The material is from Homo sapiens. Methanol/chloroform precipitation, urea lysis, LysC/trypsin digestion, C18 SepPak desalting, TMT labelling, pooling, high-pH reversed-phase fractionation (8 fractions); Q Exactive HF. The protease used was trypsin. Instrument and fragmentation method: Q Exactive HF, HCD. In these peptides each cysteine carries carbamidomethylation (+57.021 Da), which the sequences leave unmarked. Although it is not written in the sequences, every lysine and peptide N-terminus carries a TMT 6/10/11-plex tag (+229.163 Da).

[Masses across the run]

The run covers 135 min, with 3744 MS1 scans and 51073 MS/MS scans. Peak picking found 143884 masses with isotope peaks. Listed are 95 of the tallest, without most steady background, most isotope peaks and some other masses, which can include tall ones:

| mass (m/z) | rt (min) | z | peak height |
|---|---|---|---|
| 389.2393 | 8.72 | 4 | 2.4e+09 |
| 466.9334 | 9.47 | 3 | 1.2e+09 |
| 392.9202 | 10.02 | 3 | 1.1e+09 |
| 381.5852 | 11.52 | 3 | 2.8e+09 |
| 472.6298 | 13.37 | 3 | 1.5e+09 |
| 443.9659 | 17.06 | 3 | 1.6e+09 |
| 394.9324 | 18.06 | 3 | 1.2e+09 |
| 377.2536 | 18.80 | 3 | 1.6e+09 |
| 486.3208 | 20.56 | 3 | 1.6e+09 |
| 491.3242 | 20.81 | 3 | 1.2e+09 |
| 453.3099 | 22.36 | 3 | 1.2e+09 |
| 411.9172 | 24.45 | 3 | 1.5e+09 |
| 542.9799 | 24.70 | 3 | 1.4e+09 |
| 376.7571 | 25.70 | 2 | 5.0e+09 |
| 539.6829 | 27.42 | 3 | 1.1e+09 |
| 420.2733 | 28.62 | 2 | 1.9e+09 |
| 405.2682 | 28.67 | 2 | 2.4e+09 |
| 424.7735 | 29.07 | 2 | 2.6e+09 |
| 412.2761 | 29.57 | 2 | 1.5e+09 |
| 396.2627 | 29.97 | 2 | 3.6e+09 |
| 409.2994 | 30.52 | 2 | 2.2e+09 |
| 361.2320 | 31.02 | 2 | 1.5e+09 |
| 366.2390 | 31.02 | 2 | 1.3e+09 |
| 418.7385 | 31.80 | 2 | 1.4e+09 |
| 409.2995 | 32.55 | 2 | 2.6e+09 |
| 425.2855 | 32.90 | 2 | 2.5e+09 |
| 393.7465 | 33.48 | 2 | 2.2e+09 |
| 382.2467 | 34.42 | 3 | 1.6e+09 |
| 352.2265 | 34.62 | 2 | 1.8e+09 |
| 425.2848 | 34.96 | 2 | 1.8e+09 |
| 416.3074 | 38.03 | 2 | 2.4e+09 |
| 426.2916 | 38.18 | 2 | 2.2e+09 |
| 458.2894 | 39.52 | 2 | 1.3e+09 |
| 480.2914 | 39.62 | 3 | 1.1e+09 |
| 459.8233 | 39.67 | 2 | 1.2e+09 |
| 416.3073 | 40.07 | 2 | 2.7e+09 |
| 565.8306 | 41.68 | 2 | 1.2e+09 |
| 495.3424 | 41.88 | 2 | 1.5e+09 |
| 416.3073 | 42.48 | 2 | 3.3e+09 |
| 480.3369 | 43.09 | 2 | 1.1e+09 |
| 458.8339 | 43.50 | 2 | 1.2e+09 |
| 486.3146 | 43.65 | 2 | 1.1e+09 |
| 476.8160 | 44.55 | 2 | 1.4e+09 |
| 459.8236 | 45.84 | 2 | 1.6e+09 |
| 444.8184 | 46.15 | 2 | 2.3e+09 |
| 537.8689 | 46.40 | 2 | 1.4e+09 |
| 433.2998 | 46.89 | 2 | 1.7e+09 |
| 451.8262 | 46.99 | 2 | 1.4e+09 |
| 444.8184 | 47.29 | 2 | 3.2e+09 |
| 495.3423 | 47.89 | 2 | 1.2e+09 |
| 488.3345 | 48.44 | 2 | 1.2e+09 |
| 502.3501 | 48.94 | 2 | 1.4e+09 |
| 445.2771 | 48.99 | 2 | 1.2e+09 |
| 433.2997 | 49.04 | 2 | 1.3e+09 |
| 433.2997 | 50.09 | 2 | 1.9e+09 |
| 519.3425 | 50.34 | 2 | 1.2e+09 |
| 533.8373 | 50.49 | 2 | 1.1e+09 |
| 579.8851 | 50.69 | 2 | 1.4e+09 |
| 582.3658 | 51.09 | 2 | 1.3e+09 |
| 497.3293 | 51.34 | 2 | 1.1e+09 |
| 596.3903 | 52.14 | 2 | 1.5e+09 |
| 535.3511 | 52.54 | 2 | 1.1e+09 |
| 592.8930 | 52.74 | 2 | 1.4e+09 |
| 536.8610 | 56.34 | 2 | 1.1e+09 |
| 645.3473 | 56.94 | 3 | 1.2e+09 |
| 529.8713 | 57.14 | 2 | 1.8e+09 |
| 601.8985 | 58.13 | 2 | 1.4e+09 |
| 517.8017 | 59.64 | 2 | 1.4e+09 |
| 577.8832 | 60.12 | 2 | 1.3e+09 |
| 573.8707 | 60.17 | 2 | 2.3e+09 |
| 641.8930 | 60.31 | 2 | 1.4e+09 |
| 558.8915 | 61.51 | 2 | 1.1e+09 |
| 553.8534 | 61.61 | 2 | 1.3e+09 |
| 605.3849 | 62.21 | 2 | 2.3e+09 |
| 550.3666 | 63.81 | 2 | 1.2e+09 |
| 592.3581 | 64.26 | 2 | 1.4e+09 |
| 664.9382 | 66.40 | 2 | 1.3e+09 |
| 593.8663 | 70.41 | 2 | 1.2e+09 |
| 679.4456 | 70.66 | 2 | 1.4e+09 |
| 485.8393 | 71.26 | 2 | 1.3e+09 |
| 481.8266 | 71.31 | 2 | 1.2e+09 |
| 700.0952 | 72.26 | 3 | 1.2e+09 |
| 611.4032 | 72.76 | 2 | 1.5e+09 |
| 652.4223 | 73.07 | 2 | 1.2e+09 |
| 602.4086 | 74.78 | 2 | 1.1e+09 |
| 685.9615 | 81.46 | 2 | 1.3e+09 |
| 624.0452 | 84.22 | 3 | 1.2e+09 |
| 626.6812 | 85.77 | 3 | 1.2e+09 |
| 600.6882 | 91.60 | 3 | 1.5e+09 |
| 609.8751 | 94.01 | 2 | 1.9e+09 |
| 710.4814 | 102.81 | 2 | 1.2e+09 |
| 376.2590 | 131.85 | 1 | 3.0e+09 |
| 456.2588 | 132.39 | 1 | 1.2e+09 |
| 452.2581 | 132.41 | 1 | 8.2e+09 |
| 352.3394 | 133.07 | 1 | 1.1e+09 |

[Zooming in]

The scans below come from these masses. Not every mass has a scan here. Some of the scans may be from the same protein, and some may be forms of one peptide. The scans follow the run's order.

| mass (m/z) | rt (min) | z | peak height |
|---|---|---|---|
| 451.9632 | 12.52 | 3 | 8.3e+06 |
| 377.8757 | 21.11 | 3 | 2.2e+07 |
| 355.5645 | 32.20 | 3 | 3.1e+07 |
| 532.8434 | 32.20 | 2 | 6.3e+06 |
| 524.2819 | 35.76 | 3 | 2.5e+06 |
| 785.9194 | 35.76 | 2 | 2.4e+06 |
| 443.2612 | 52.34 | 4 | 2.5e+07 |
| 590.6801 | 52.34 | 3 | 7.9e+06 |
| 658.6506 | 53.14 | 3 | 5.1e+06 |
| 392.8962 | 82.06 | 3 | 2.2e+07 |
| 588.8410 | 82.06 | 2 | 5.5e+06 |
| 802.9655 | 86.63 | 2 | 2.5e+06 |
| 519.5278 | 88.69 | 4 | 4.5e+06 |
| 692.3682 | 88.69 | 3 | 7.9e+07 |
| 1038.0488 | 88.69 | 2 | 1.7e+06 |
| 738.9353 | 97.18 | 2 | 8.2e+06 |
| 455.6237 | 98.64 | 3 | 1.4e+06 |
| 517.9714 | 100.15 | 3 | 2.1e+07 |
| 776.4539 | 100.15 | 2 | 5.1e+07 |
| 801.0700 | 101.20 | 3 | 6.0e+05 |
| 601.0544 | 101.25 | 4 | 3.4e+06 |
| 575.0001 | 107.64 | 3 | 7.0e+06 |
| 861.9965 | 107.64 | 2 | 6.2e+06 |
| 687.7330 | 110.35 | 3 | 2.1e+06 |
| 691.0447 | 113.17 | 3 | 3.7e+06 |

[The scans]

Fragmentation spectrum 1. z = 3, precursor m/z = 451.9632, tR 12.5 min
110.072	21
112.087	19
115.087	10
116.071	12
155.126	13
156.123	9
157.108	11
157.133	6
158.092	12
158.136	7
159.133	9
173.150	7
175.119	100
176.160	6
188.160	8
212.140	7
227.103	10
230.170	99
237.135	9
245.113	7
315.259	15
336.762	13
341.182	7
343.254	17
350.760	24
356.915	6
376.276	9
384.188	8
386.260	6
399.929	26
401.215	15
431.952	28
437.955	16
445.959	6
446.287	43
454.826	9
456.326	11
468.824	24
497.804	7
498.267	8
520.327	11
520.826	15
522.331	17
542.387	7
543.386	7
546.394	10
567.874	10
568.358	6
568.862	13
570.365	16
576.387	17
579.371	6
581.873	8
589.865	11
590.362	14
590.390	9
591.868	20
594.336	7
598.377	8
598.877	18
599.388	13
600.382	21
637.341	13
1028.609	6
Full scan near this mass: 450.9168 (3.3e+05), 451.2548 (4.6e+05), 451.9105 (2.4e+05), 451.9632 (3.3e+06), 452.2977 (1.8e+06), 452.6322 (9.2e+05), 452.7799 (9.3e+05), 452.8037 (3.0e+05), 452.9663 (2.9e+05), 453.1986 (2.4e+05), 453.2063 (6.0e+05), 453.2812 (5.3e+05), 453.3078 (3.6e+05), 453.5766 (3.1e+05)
Likeliest peptide: IKPRPER [0.90]
Marked peaks: 112.087 R-NH3 immonium, 157.108 y1-H2O, 158.092 y1-NH3, 175.119 y1, 230.170 whole tag, 315.259 a1, 343.254 b1, 350.760 b2²⁺, 384.188 y3-NH3, 401.215 y3, 445.959 parent-H2O³⁺, 446.287 parent-NH3³⁺, 468.824 b4-NH3²⁺, 497.804 y6-NH3²⁺, 581.873 b6-NH3²⁺, 590.390 b6²⁺, 637.341 y5-NH3

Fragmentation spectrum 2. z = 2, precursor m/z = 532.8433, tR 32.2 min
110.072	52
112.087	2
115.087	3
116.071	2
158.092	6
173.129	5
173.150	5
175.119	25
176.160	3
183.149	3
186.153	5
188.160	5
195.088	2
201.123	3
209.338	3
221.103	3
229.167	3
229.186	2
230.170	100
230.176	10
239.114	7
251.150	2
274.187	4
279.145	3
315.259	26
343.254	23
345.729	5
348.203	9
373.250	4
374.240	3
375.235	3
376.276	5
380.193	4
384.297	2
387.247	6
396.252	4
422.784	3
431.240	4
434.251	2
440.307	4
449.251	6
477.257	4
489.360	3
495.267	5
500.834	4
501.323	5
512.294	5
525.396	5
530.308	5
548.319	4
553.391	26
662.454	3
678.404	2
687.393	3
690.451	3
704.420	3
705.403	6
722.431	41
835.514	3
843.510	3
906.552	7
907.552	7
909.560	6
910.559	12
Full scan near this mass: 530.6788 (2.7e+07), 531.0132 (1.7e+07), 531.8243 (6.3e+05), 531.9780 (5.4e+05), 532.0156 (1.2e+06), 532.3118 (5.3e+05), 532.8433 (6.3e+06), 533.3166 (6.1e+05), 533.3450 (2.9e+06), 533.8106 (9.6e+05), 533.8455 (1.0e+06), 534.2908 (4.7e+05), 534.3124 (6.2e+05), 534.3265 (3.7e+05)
Likeliest peptide: IPLHTVR [0.99]
Marked peaks: 110.072 H immonium, 112.087 R-NH3 immonium, 158.092 y1-NH3, 173.129 internal TV-CO, 175.119 y1, 201.123 internal TV, 221.103 internal HT-H2O, 230.170 whole tag, 239.114 internal HT, 251.150 internal LH, 274.187 y2, 315.259 a1, 343.254 b1, 345.729 b4²⁺, 348.203 internal PLH, 375.235 y3, 387.247 b5-H2O²⁺, 396.252 b5²⁺, 440.307 b2, 449.251 internal PLHT, 495.267 y4-NH3, 512.294 y4, 525.396 a3, 548.319 internal PLHTV, 553.391 b3, 662.454 a4, 690.451 b4, 704.420 y6-H2O, 705.403 y6-NH3, 722.431 y6

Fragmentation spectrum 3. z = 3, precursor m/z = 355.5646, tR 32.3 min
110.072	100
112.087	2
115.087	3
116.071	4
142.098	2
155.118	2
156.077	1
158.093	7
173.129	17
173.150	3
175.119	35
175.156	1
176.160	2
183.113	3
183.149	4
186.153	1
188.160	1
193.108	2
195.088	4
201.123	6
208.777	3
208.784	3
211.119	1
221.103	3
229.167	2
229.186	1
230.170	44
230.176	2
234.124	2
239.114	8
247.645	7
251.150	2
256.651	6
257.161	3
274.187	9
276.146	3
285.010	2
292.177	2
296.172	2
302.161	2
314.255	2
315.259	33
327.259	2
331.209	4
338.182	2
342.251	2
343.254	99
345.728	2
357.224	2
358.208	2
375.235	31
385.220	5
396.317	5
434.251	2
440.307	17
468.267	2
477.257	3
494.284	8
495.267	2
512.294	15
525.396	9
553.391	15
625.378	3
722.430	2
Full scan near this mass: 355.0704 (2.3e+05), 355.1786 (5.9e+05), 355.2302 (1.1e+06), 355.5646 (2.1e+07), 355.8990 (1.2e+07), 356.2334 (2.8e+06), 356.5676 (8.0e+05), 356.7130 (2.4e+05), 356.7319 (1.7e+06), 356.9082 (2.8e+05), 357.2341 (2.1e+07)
Same neutral mass as scan 2, in a different charge state and at about the same time. Recurring here: scan 2's b2, b3, b4²⁺, y1, y2, y3, y4 and y6.
Likeliest peptide: IPLHTVR [0.99]
Marked peaks: 110.072 H immonium, 112.087 R-NH3 immonium, 158.093 y1-NH3, 173.129 internal TV-CO, 175.119 y1, 183.113 internal TV-H2O, 201.123 internal TV, 211.119 internal HT-CO, 221.103 internal HT-H2O, 230.170 whole tag, 239.114 internal HT, 247.645 y4-H2O²⁺, 251.150 internal LH, 256.651 y4²⁺, 257.161 y2-NH3, 274.187 y2, 315.259 a1, 338.182 internal HTV, 343.254 b1, 345.728 b4²⁺, 357.224 y3-H2O, 358.208 y3-NH3, 375.235 y3, 440.307 b2, 494.284 y4-H2O, 495.267 y4-NH3, 512.294 y4, 525.396 a3, 553.391 b3, 625.378 y5, 722.430 y6

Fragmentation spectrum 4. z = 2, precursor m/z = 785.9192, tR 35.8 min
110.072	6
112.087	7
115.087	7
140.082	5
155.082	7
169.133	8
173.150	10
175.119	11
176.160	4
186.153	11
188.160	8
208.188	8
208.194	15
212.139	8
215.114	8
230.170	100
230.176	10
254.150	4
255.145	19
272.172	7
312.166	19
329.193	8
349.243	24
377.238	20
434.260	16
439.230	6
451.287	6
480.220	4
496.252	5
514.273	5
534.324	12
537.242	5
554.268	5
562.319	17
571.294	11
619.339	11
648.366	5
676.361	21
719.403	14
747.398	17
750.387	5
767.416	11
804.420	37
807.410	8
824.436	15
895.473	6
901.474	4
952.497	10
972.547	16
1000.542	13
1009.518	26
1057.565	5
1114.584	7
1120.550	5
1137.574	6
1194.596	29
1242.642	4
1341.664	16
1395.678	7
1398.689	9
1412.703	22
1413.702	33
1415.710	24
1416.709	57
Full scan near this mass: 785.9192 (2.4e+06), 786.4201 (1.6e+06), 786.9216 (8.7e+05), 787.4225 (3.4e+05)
Likeliest peptide: FGQGGAGPVGGQGPR [0.99]
Marked peaks: 112.087 R-NH3 immonium, 155.082 internal GP, 175.119 y1, 230.170 whole tag, 254.150 internal GPV, 255.145 y2-NH3, 272.172 y2, 312.166 y3-NH3, 329.193 y3, 349.243 a1, 377.238 b1, 434.260 b2, 439.230 internal PVGGQ, 496.252 internal PVGGQG, 514.273 y5, 534.324 a3, 554.268 y6-NH3, 562.319 b3, 571.294 y6, 619.339 b4, 648.366 a5, 676.361 b5, 719.403 a6, 747.398 b6, 750.387 y8-NH3, 767.416 y8, 804.420 b7, 807.410 y9-NH3, 824.436 y9, 895.473 y10, 901.474 b8, 952.497 y11, 972.547 a9, 1000.542 b9, 1009.518 y12, 1057.565 b10, 1114.584 b11, 1120.550 y13-NH3, 1137.574 y13, 1194.596 y14, 1242.642 b12

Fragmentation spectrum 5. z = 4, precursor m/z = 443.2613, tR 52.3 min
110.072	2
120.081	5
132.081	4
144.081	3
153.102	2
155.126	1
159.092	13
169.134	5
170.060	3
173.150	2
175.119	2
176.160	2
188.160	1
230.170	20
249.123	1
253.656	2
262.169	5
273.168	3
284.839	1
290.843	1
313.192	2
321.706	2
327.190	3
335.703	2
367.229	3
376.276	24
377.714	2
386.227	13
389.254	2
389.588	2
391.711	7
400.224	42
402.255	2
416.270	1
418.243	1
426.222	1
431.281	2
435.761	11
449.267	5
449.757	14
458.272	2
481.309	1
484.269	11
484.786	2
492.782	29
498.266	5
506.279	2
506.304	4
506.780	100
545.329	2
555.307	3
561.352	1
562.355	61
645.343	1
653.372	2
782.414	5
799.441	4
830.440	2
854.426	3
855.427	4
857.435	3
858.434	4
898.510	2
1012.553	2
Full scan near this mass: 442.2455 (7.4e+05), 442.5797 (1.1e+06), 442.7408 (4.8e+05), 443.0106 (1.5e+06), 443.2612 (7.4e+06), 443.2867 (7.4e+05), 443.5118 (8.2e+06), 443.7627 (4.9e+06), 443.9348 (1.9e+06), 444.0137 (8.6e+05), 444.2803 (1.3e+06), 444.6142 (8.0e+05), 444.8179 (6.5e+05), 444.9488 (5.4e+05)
Likeliest peptide: HRFEVNPVWK [0.99]
Marked peaks: 110.072 H immonium, 120.081 F immonium, 159.092 W immonium, 230.170 whole tag, 253.656 b2-NH3²⁺, 262.169 b2²⁺, 273.168 y2-NH3²⁺, 327.190 b3-NH3²⁺, 335.703 b3²⁺, 367.229 b1, 376.276 y1, 391.711 b4-NH3²⁺, 400.224 b4²⁺, 449.757 b5²⁺, 498.266 b6-NH3²⁺, 506.304 b2-NH3, 506.780 b6²⁺, 545.329 y2-NH3, 555.307 b7²⁺, 562.355 y2, 653.372 b3-NH3, 782.414 b4-NH3, 799.441 b4, 898.510 b5, 1012.553 b6

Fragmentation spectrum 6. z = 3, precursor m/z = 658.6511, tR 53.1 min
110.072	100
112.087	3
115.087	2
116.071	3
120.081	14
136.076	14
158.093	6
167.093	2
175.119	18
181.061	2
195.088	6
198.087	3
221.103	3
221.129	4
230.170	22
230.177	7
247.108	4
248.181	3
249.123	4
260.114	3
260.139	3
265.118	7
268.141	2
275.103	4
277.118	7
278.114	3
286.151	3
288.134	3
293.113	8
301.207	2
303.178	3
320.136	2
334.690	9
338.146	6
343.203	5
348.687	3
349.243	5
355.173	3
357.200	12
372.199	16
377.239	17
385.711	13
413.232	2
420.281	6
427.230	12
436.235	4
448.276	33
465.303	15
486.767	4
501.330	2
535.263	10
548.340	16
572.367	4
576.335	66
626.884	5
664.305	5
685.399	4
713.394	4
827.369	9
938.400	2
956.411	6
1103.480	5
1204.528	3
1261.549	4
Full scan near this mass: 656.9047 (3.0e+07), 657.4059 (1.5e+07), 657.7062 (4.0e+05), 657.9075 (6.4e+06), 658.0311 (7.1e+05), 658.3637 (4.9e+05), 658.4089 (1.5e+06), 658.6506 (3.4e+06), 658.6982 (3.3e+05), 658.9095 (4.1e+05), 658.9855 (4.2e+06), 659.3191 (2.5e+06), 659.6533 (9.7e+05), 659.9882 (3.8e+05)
Likeliest peptide: FAQHGTFEYEYS(-18.01)QR [0.90]
Marked peaks: 110.072 H immonium, 112.087 R-NH3 immonium, 120.081 F immonium, 136.076 Y immonium, 158.093 y1-NH3, 167.093 internal HG-CO, 175.119 y1, 195.088 internal HG, 198.087 internal S(-18.01)Q, 221.129 internal TF-CO, 230.170 whole tag, 249.123 internal TF, 265.118 internal EY-CO, 275.103 internal EY-H2O, 277.118 internal FE, 286.151 y2-NH3, 293.113 internal EY, 303.178 y2, 348.687 b4-NH3²⁺, 349.243 a1, 355.173 y3-NH3, 357.200 b4²⁺, 372.199 y3, 377.239 b1, 385.711 b5²⁺, 420.281 a2, 427.230 b6-H2O²⁺, 436.235 b6²⁺, 448.276 b2, 535.263 y4, 548.340 a3, 576.335 b3, 664.305 y5, 685.399 a4, 713.394 b4, 827.369 y6, 938.400 y7-H2O, 956.411 y7, 1103.480 y8, 1204.528 y9, 1261.549 y10

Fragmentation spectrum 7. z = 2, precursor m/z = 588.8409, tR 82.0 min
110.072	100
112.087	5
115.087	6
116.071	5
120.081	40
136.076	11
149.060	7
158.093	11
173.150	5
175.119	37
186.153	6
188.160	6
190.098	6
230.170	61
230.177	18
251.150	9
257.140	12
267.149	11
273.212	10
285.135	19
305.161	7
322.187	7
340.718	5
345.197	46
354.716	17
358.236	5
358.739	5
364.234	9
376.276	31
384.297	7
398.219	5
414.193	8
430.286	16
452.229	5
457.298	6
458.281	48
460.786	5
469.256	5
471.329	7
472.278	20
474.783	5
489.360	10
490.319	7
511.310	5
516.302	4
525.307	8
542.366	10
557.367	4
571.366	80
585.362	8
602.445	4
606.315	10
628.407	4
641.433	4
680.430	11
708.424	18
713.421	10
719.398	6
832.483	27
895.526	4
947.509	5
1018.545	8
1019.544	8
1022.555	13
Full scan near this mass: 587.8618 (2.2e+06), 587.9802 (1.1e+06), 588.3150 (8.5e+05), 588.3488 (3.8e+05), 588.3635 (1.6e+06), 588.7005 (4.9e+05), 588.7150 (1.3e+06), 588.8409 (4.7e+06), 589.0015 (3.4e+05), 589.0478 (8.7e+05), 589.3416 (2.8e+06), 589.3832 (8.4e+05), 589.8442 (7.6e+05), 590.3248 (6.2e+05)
Likeliest peptide: DIIHFFR [0.99]
Marked peaks: 110.072 H immonium, 112.087 R-NH3 immonium, 120.081 F immonium, 158.093 y1-NH3, 175.119 y1, 230.170 whole tag, 251.150 internal IH, 257.140 internal HF-CO, 285.135 internal HF, 305.161 y2-NH3, 322.187 y2, 345.197 b1, 354.716 b4²⁺, 364.234 internal IIH, 398.219 internal IHF, 430.286 a2, 452.229 y3-NH3, 458.281 b2, 469.256 y3, 571.366 b3, 606.315 y4, 680.430 a4, 708.424 b4, 719.398 y5, 832.483 y6

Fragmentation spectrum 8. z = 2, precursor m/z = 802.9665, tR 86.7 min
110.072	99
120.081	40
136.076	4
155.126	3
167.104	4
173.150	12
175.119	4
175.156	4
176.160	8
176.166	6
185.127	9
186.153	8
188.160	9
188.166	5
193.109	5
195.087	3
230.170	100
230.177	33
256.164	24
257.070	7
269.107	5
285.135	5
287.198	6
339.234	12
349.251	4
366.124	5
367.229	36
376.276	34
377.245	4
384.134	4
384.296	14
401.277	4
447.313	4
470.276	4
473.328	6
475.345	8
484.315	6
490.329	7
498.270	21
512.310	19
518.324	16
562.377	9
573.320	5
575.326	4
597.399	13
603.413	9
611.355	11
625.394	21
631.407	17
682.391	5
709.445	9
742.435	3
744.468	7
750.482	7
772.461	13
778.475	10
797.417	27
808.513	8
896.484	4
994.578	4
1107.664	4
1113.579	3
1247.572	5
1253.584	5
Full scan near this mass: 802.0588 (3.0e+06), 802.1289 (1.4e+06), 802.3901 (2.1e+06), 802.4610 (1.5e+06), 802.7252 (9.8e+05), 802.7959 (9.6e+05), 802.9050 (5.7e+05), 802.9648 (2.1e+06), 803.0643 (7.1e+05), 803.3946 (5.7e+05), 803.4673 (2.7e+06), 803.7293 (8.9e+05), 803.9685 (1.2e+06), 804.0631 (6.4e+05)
Likeliest peptide: HMLADVFSVK [0.99]
Marked peaks: 110.072 H immonium, 120.081 F immonium, 185.127 internal LA, 230.170 whole tag, 339.234 a1, 367.229 b1, 376.276 y1, 470.276 a2, 475.345 y2, 498.270 b2, 562.377 y3, 611.355 b3, 682.391 b4, 709.445 y4, 797.417 b5, 808.513 y5, 896.484 b6, 994.578 y7, 1107.664 y8

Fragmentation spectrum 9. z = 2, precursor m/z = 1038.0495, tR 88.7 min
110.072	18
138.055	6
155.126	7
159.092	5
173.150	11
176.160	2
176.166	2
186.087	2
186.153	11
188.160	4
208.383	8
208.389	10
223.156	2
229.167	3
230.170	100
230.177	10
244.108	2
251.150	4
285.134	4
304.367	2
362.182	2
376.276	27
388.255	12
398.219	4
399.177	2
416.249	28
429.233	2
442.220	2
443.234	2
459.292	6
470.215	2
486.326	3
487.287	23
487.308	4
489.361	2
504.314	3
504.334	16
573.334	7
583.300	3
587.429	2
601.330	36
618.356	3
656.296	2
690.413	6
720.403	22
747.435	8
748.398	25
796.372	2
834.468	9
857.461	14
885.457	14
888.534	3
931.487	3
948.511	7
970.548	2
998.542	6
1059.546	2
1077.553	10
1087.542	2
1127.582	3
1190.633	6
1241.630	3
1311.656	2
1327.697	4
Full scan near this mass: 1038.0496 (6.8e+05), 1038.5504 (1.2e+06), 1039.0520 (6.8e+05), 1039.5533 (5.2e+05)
Likeliest peptide: WANFHLENSGWQK [0.99]
Marked peaks: 110.072 H immonium, 159.092 W immonium, 186.087 internal AN, 223.156 internal HL-CO, 230.170 whole tag, 244.108 internal GW, 251.150 internal HL, 285.134 internal FH, 376.276 y1, 388.255 a1, 398.219 internal FHL, 399.177 internal NFH, 416.249 b1, 459.292 a2, 470.215 internal ANFH, 486.326 y2-H2O, 487.287 b2, 487.308 y2-NH3, 504.334 y2, 573.334 a3, 601.330 b3, 690.413 y3, 720.403 a4, 747.435 y4, 748.398 b4, 834.468 y5, 857.461 a5, 885.457 b5, 931.487 y6-NH3, 948.511 y6, 970.548 a6, 998.542 b6, 1059.546 y7-H2O, 1077.553 y7, 1127.582 b7, 1190.633 y8, 1241.630 b8, 1327.697 y9

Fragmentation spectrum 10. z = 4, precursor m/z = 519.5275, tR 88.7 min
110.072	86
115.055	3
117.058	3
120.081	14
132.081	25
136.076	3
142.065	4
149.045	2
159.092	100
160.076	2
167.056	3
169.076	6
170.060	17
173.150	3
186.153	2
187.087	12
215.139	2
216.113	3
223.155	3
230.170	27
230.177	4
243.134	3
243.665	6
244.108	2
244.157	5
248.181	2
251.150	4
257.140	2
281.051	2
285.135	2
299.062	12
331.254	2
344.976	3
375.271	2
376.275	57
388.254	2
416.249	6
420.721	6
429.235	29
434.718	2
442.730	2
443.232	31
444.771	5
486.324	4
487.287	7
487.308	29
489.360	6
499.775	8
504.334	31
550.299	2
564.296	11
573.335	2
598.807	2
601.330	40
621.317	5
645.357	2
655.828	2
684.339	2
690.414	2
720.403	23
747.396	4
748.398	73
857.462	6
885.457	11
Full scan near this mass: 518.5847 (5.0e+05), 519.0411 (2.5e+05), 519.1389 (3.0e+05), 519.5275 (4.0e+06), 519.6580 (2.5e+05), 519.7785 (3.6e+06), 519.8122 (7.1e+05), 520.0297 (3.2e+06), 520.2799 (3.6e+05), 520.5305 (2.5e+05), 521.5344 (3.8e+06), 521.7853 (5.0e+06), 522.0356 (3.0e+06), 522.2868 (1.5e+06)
The same neutral mass as scan 9, at another charge and at about the same time. Shared peaks include scan 9's b1, b2, b3, b4, b5, y1, y2 and y3.
Likeliest peptide: WANFHLENSGWQK [0.99]
Marked peaks: 110.072 H immonium, 120.081 F immonium, 159.092 W immonium, 215.139 internal LE-CO, 216.113 internal GW-CO, 223.155 internal HL-CO, 230.170 whole tag, 243.134 internal LE, 244.108 internal GW, 244.157 y2-NH3²⁺, 251.150 internal HL, 257.140 internal FH-CO, 285.135 internal FH, 376.275 y1, 388.254 a1, 416.249 b1, 434.718 b5-NH3²⁺, 443.232 b5²⁺, 486.324 y2-H2O, 487.287 b2, 487.308 y2-NH3, 499.775 b6²⁺, 504.334 y2, 564.296 b7²⁺, 573.335 a3, 601.330 b3, 621.317 b8²⁺, 655.828 b9-H2O²⁺, 684.339 b10-H2O²⁺, 690.414 y3, 720.403 a4, 748.398 b4, 857.462 a5, 885.457 b5

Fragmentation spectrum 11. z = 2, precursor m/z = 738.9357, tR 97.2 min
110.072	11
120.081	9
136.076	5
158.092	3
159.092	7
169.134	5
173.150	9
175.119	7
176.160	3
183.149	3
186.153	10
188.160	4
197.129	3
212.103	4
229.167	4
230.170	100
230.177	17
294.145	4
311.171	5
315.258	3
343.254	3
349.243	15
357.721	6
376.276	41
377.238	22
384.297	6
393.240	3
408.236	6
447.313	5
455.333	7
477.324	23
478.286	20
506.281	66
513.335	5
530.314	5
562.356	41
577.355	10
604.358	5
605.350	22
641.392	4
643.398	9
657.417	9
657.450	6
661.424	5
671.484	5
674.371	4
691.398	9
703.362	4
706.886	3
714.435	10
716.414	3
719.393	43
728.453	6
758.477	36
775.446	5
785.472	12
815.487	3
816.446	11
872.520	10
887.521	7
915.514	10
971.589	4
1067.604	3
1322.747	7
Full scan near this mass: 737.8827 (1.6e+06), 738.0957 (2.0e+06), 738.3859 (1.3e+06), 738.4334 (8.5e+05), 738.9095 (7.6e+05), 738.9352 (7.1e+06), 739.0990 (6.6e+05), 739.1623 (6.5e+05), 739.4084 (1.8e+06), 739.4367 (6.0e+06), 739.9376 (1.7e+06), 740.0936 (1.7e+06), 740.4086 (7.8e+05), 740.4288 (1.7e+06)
Against scan 5, this peptide measures about 293.16 Da lighter. The peaks in common include that scan's y1 and y2. Shifted by that mass: that scan's b4 to 506.281 (b2 here), b5 to 605.350 (b3 here), b6 to 719.393 (b4 here).
Likeliest peptide: FEVNPVWK [0.99]
Marked peaks: 120.081 F immonium, 159.092 W immonium, 169.134 internal PV-CO, 197.129 internal PV, 212.103 internal NP, 230.170 whole tag, 311.171 internal VNP, 349.243 a1, 376.276 y1, 377.238 b1, 478.286 a2, 506.281 b2, 562.356 y2, 577.355 a3, 605.350 b3, 661.424 y3, 691.398 a4, 719.393 b4, 758.477 y4, 816.446 b5, 872.520 y5, 887.521 a6, 915.514 b6, 971.589 y6

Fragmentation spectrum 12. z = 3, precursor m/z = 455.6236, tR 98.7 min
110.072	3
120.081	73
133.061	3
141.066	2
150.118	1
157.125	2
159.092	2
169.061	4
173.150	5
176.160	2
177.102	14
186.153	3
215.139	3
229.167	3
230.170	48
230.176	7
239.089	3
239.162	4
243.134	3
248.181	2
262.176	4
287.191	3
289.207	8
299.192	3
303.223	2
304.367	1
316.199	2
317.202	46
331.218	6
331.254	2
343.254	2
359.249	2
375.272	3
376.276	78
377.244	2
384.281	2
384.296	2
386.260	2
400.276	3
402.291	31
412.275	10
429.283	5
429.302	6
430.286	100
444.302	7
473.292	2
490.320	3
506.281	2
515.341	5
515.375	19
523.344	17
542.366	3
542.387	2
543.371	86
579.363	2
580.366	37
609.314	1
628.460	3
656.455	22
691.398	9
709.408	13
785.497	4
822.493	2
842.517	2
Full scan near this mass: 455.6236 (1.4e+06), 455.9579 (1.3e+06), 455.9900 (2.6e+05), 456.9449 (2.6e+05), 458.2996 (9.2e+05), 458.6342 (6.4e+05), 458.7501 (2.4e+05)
Likeliest peptide: SIILEGFK [0.99]
Marked peaks: 120.081 F immonium, 215.139 internal LE-CO, 230.170 whole tag, 243.134 internal LE, 262.176 y2²⁺, 289.207 a1, 317.202 b1, 359.249 y1-NH3, 376.276 y1, 402.291 a2, 412.275 b2-H2O, 430.286 b2, 515.375 a3, 523.344 y2, 543.371 b3, 580.366 y3, 628.460 a4, 656.455 b4, 691.398 y4-H2O, 709.408 y4, 785.497 b5, 822.493 y5, 842.517 b6

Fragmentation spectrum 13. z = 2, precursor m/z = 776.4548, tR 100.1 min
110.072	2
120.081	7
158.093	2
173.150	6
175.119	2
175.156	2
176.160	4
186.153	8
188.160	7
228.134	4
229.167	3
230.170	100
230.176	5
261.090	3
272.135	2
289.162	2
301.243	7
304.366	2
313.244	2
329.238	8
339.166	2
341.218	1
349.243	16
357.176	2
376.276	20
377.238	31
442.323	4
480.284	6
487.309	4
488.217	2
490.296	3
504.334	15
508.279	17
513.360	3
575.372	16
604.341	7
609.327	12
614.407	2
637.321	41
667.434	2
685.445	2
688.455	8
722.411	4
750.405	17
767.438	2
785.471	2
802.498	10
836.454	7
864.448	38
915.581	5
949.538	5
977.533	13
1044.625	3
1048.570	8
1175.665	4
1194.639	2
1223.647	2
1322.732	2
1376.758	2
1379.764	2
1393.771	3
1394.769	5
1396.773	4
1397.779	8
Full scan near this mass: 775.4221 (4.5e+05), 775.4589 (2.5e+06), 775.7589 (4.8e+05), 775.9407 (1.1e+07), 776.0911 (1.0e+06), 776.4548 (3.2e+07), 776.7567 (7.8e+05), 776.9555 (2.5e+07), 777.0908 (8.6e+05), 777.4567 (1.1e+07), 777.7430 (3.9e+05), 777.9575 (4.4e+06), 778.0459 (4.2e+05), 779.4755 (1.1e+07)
Likeliest peptide: FMELNLAQK [0.99]
Marked peaks: 120.081 F immonium, 228.134 internal LN, 230.170 whole tag, 261.090 internal ME, 339.166 internal ELN-H2O, 341.218 internal LNL, 349.243 a1, 357.176 internal ELN, 376.276 y1, 377.238 b1, 480.284 a2, 487.309 y2-NH3, 488.217 internal MELN, 504.334 y2, 508.279 b2, 575.372 y3, 609.327 a3, 637.321 b3, 688.455 y4, 722.411 a4, 750.405 b4, 785.471 y5-NH3, 802.498 y5, 836.454 a5, 864.448 b5, 915.581 y6, 949.538 a6, 977.533 b6, 1044.625 y7, 1048.570 b7, 1175.665 y8
Likely interfering peptide: VLATAFDTTLGGR [z=2] - 175.119 y1, 289.162 y3, 442.323 b2, 513.360 b3, 604.341 y6, 614.407 b4, 685.445 b5, 1376.758 b12

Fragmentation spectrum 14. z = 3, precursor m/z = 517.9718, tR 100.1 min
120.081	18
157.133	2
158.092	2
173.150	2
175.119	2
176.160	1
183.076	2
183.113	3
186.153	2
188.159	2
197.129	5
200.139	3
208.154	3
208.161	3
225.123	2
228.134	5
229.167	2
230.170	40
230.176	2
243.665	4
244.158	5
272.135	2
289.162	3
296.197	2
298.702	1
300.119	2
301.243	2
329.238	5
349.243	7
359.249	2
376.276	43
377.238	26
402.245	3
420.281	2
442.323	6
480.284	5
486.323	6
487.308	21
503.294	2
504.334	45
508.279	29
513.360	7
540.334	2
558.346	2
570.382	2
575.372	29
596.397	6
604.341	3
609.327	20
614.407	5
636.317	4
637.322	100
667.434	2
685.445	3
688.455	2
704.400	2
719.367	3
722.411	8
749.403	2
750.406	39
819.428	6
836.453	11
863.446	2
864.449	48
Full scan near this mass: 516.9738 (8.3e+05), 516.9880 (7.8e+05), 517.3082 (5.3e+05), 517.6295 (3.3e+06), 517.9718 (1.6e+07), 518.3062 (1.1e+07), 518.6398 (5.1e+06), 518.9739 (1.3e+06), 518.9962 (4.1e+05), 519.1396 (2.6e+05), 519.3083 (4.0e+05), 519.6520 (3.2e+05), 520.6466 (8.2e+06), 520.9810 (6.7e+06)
The same neutral mass as scan 13, at another charge and at about the same time. Recurring here: that scan's b2, b3, b4, b5, y1, y2, y3 and y4.
Likeliest peptide: FMELNLAQK [0.99]
Marked peaks: 120.081 F immonium, 200.139 internal LN-CO, 228.134 internal LN, 230.170 whole tag, 244.158 y2-NH3²⁺, 349.243 a1, 359.249 y1-NH3, 376.276 y1, 377.238 b1, 480.284 a2, 486.323 y2-H2O, 487.308 y2-NH3, 504.334 y2, 508.279 b2, 558.346 y3-NH3, 575.372 y3, 609.327 a3, 637.322 b3, 688.455 y4, 722.411 a4, 750.406 b4, 836.453 a5, 864.449 b5
Likely interfering peptide: VLATAFDTTLGGR [z=3] - 175.119 y1, 289.162 y3, 402.245 y4, 442.323 b2, 503.294 y5, 513.360 b3, 604.341 y6, 614.407 b4, 685.445 b5, 719.367 y7

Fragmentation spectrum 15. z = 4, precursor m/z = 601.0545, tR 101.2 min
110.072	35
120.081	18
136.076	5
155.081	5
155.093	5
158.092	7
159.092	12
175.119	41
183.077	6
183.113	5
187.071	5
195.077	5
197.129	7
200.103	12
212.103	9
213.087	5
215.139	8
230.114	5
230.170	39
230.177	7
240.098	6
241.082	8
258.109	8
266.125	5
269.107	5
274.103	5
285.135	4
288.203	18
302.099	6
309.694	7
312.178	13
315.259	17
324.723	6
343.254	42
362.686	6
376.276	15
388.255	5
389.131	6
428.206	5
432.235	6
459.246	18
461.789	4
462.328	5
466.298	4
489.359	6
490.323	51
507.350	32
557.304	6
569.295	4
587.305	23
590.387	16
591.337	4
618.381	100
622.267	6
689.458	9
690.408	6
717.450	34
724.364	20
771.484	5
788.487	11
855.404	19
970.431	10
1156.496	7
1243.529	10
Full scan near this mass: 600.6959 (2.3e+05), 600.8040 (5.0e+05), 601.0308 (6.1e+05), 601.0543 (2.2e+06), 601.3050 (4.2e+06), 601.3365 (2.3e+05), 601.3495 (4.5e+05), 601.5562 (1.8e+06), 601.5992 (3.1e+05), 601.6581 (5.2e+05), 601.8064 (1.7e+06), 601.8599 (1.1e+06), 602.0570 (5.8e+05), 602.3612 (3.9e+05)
Likeliest peptide: IFQVAQELSGEDMHQFHR [0.99]
Marked peaks: 110.072 H immonium, 120.081 F immonium, 158.092 y1-NH3, 175.119 y1, 187.071 internal GE, 200.103 internal AQ, 230.114 internal QE-CO, 230.170 whole tag, 240.098 internal QE-H2O, 258.109 internal QE, 266.125 internal HQ, 269.107 internal MH, 274.103 internal SGE, 285.135 internal FH, 302.099 internal GED, 312.178 y2, 315.259 a1, 343.254 b1, 362.686 y5²⁺, 389.131 internal SGED, 428.206 y6²⁺, 459.246 y3, 462.328 a2, 490.323 b2, 569.295 y4-H2O, 587.305 y4, 590.387 a3, 618.381 b3, 622.267 y10²⁺, 689.458 a4, 717.450 b4, 724.364 y5, 788.487 b5, 855.404 y6, 970.431 y7, 1156.496 y9, 1243.529 y10

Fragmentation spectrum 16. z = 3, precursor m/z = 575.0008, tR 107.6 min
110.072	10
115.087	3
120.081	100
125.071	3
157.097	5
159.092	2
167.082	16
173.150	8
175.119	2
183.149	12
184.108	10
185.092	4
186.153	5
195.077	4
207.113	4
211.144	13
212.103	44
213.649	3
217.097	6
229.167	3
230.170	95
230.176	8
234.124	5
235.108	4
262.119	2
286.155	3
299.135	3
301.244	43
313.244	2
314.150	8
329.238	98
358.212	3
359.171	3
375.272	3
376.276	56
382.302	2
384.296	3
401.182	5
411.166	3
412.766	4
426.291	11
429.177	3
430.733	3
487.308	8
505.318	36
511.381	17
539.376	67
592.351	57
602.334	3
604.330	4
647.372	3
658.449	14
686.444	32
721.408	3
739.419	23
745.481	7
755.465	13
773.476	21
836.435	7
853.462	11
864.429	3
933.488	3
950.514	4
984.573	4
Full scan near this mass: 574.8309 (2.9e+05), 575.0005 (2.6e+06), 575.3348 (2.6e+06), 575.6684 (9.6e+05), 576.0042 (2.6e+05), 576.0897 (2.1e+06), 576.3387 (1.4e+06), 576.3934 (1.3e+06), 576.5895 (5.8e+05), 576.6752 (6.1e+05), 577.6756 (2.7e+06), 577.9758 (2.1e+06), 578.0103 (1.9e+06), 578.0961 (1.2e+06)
Likeliest peptide: VPLFSPNFSEK [0.99]
Marked peaks: 120.081 F immonium, 157.097 internal SP-CO, 167.082 internal SP-H2O, 183.149 internal PL-CO, 184.108 internal PN-CO, 185.092 internal SP, 207.113 internal FS-CO, 211.144 internal PL, 212.103 internal PN, 217.097 internal FS-H2O, 230.170 whole tag, 234.124 internal NF-CO, 235.108 internal FS, 262.119 internal NF, 299.135 internal SPN, 301.244 a1, 329.238 b1, 358.212 internal PLF, 359.171 internal PNF, 376.276 y1, 426.291 b2, 487.308 y2-H2O, 505.318 y2, 511.381 a3, 539.376 b3, 592.351 y3, 658.449 a4, 686.444 b4, 721.408 y4-H2O, 739.419 y4, 745.481 a5, 755.465 b5-H2O, 773.476 b5, 836.435 y5-NH3, 853.462 y5, 933.488 y6-NH3, 950.514 y6, 984.573 b7

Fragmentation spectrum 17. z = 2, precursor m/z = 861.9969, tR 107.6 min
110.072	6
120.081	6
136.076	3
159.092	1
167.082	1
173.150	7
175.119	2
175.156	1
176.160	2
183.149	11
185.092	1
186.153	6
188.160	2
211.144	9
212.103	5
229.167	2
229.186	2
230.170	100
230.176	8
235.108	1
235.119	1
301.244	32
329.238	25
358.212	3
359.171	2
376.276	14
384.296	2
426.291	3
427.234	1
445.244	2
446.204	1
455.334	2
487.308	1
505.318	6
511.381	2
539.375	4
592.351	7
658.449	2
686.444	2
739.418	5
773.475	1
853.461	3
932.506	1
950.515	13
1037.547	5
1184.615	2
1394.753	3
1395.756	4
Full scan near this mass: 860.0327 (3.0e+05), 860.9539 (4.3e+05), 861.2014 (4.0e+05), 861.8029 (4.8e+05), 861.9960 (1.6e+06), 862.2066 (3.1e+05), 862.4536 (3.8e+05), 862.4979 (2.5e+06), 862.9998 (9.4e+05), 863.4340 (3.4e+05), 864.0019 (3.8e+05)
The same neutral mass as scan 16, in a different charge state and at about the same time. Recurring here: scan 16's b4, b5, y1, y2, y3, y4, y5 and y6.
Likeliest peptide: VPLFSPNFSEK [0.99]
Marked peaks: 120.081 F immonium, 167.082 internal SP-H2O, 183.149 internal PL-CO, 185.092 internal SP, 211.144 internal PL, 212.103 internal PN, 230.170 whole tag, 235.108 internal FS, 301.244 a1, 329.238 b1, 358.212 internal PLF, 359.171 internal PNF, 376.276 y1, 426.291 b2, 427.234 y5²⁺, 445.244 internal PLFS, 446.204 internal FSPN, 487.308 y2-H2O, 505.318 y2, 511.381 a3, 539.375 b3, 592.351 y3, 658.449 a4, 686.444 b4, 739.418 y4, 773.475 b5, 853.461 y5, 932.506 y6-H2O, 950.515 y6, 1037.547 y7, 1184.615 y8, 1394.753 y10, 1395.756 y10 iso1

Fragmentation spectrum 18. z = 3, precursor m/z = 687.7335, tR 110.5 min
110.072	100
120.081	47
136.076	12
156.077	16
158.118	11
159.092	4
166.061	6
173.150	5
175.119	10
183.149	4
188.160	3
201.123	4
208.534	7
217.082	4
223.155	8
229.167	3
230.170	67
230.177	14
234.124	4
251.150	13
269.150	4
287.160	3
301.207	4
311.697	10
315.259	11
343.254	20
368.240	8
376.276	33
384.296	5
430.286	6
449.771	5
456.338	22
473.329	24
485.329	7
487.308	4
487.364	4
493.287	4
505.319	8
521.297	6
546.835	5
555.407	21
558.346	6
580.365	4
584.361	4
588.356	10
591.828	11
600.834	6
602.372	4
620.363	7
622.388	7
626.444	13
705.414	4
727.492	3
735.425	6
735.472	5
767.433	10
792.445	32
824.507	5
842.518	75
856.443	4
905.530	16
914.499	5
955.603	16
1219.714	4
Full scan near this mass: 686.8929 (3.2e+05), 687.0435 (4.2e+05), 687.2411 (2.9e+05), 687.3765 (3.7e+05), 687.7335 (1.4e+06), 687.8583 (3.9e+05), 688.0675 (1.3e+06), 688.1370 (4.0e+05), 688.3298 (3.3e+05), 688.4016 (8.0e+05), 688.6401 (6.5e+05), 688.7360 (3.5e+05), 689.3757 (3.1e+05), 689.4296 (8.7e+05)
Likeliest peptide: ILVATDIHLGFM(+15.99)EK [0.99]
Marked peaks: 110.072 H immonium, 120.081 F immonium, 217.082 internal TD, 223.155 internal IH-CO, 230.170 whole tag, 251.150 internal IH, 315.259 a1, 343.254 b1, 376.276 y1, 456.338 b2, 487.308 y2-H2O, 505.319 y2, 546.835 b8²⁺, 555.407 b3, 588.356 y3-CH4SO, 626.444 b4, 705.414 b11²⁺, 727.492 b5, 735.425 y4-CH4SO, 792.445 y5-CH4SO, 824.507 b6-H2O, 842.518 b6, 856.443 y5, 905.530 y6-CH4SO, 955.603 b7

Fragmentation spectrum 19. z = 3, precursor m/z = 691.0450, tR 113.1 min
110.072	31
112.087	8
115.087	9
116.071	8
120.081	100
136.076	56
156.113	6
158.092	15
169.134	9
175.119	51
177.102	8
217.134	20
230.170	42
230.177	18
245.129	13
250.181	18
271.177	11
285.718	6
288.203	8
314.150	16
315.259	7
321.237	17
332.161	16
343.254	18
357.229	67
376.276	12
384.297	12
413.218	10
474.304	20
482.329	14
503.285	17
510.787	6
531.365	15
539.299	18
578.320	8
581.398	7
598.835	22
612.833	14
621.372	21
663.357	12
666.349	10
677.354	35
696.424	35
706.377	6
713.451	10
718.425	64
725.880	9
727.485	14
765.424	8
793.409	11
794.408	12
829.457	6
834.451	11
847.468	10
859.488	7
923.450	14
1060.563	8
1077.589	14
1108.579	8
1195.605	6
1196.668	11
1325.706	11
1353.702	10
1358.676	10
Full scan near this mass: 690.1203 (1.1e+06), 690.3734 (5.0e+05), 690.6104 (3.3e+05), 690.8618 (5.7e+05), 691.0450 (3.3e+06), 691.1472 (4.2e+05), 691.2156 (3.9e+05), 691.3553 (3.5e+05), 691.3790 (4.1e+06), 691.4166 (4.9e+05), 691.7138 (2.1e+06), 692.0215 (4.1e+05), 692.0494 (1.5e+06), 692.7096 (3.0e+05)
Likeliest peptide: LRVDYSGGFEPFSVLR [0.99]
Marked peaks: 112.087 R-NH3 immonium, 120.081 F immonium, 136.076 Y immonium, 158.092 y1-NH3, 175.119 y1, 217.134 internal PF-CO, 230.170 whole tag, 245.129 internal PF, 250.181 b2²⁺, 271.177 y2-NH3, 288.203 y2, 314.150 internal PFS-H2O, 315.259 a1, 332.161 internal PFS, 343.254 b1, 357.229 b4²⁺, 474.304 y4, 482.329 b2-NH3, 510.787 b7²⁺, 539.299 b8²⁺, 581.398 b3-NH3, 612.833 b9²⁺, 621.372 y5, 677.354 b10²⁺, 696.424 b4-NH3, 713.451 b4, 718.425 y6, 725.880 b11²⁺, 829.457 y7-H2O, 847.468 y7, 859.488 b5-NH3, 1060.563 b8-NH3, 1077.589 b8, 1108.579 y10, 1195.605 y11, 1325.706 a10, 1353.702 b10, 1358.676 y12

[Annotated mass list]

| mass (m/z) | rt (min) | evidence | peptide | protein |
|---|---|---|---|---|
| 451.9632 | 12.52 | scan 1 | IKPRPER | SSU72 |
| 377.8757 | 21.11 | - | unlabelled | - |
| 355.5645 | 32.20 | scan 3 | IPLHTVR | MRE11 (or a close relative) |
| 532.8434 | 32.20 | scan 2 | IPLHTVR | MRE11 (or a close relative) |
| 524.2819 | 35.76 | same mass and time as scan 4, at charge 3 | FGQGGAGPVGGQGPR | SFPQ |
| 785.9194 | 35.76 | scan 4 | FGQGGAGPVGGQGPR | SFPQ |
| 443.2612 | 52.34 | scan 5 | HRFEVNPVWK | CTPS1 |
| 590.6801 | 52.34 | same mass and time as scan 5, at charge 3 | HRFEVNPVWK | CTPS1 |
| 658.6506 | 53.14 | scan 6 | FAQHGTFEYEYS(-18.01)QR | SFPQ |
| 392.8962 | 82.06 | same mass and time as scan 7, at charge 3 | DIIHFFR | MRE11 |
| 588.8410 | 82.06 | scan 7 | DIIHFFR | MRE11 |
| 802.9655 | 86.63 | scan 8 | HMLADVFSVK | TSNAX |
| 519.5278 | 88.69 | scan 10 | WANFHLENSGWQK | PLS3 |
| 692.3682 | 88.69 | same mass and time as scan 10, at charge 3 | WANFHLENSGWQK | PLS3 |
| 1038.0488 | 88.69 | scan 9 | WANFHLENSGWQK | PLS3 |
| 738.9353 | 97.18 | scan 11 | FEVNPVWK | CTPS1 |
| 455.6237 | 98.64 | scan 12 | SIILEGFK | SMC2 |
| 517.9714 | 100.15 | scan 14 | FMELNLAQK | VBP1 |
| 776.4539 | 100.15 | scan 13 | FMELNLAQK | VBP1 |
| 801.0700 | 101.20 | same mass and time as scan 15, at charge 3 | IFQVAQELSGEDMHQFHR | TSNAX |
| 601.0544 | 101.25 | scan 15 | IFQVAQELSGEDMHQFHR | TSNAX |
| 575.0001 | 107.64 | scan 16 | VPLFSPNFSEK | ELAC2 |
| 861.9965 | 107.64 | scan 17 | VPLFSPNFSEK | ELAC2 |
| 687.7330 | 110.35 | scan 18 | ILVATDIHLGFM(+15.99)EK | MRE11 |
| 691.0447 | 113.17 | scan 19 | LRVDYSGGFEPFSVLR | MRE11 |

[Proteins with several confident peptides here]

- Scans 2, 3, 7, 18 and 19: 4 peptides of Double-strand break repair protein MRE11 (MRE11, P49959). These scans cover residues 15-28, 299-305, 365-380 and 394-400 of its 708 residues. 1 of the peptides could also come from a close relative.
- Scans 4 and 6: 2 peptides of Splicing factor, proline- and glutamine-rich (SFPQ, P23246). These scans cover residues 480-493 and 667-681 of its 707 residues.
- Scans 5 and 11: 2 peptides of CTP synthase 1 (CTPS1, P17812). These scans cover residues 480-489 of its 591 residues.
- Scans 8 and 15: 2 peptides of Translin-associated protein X (TSNAX, Q99598). These scans cover residues 101-118 and 270-279 of its 290 residues.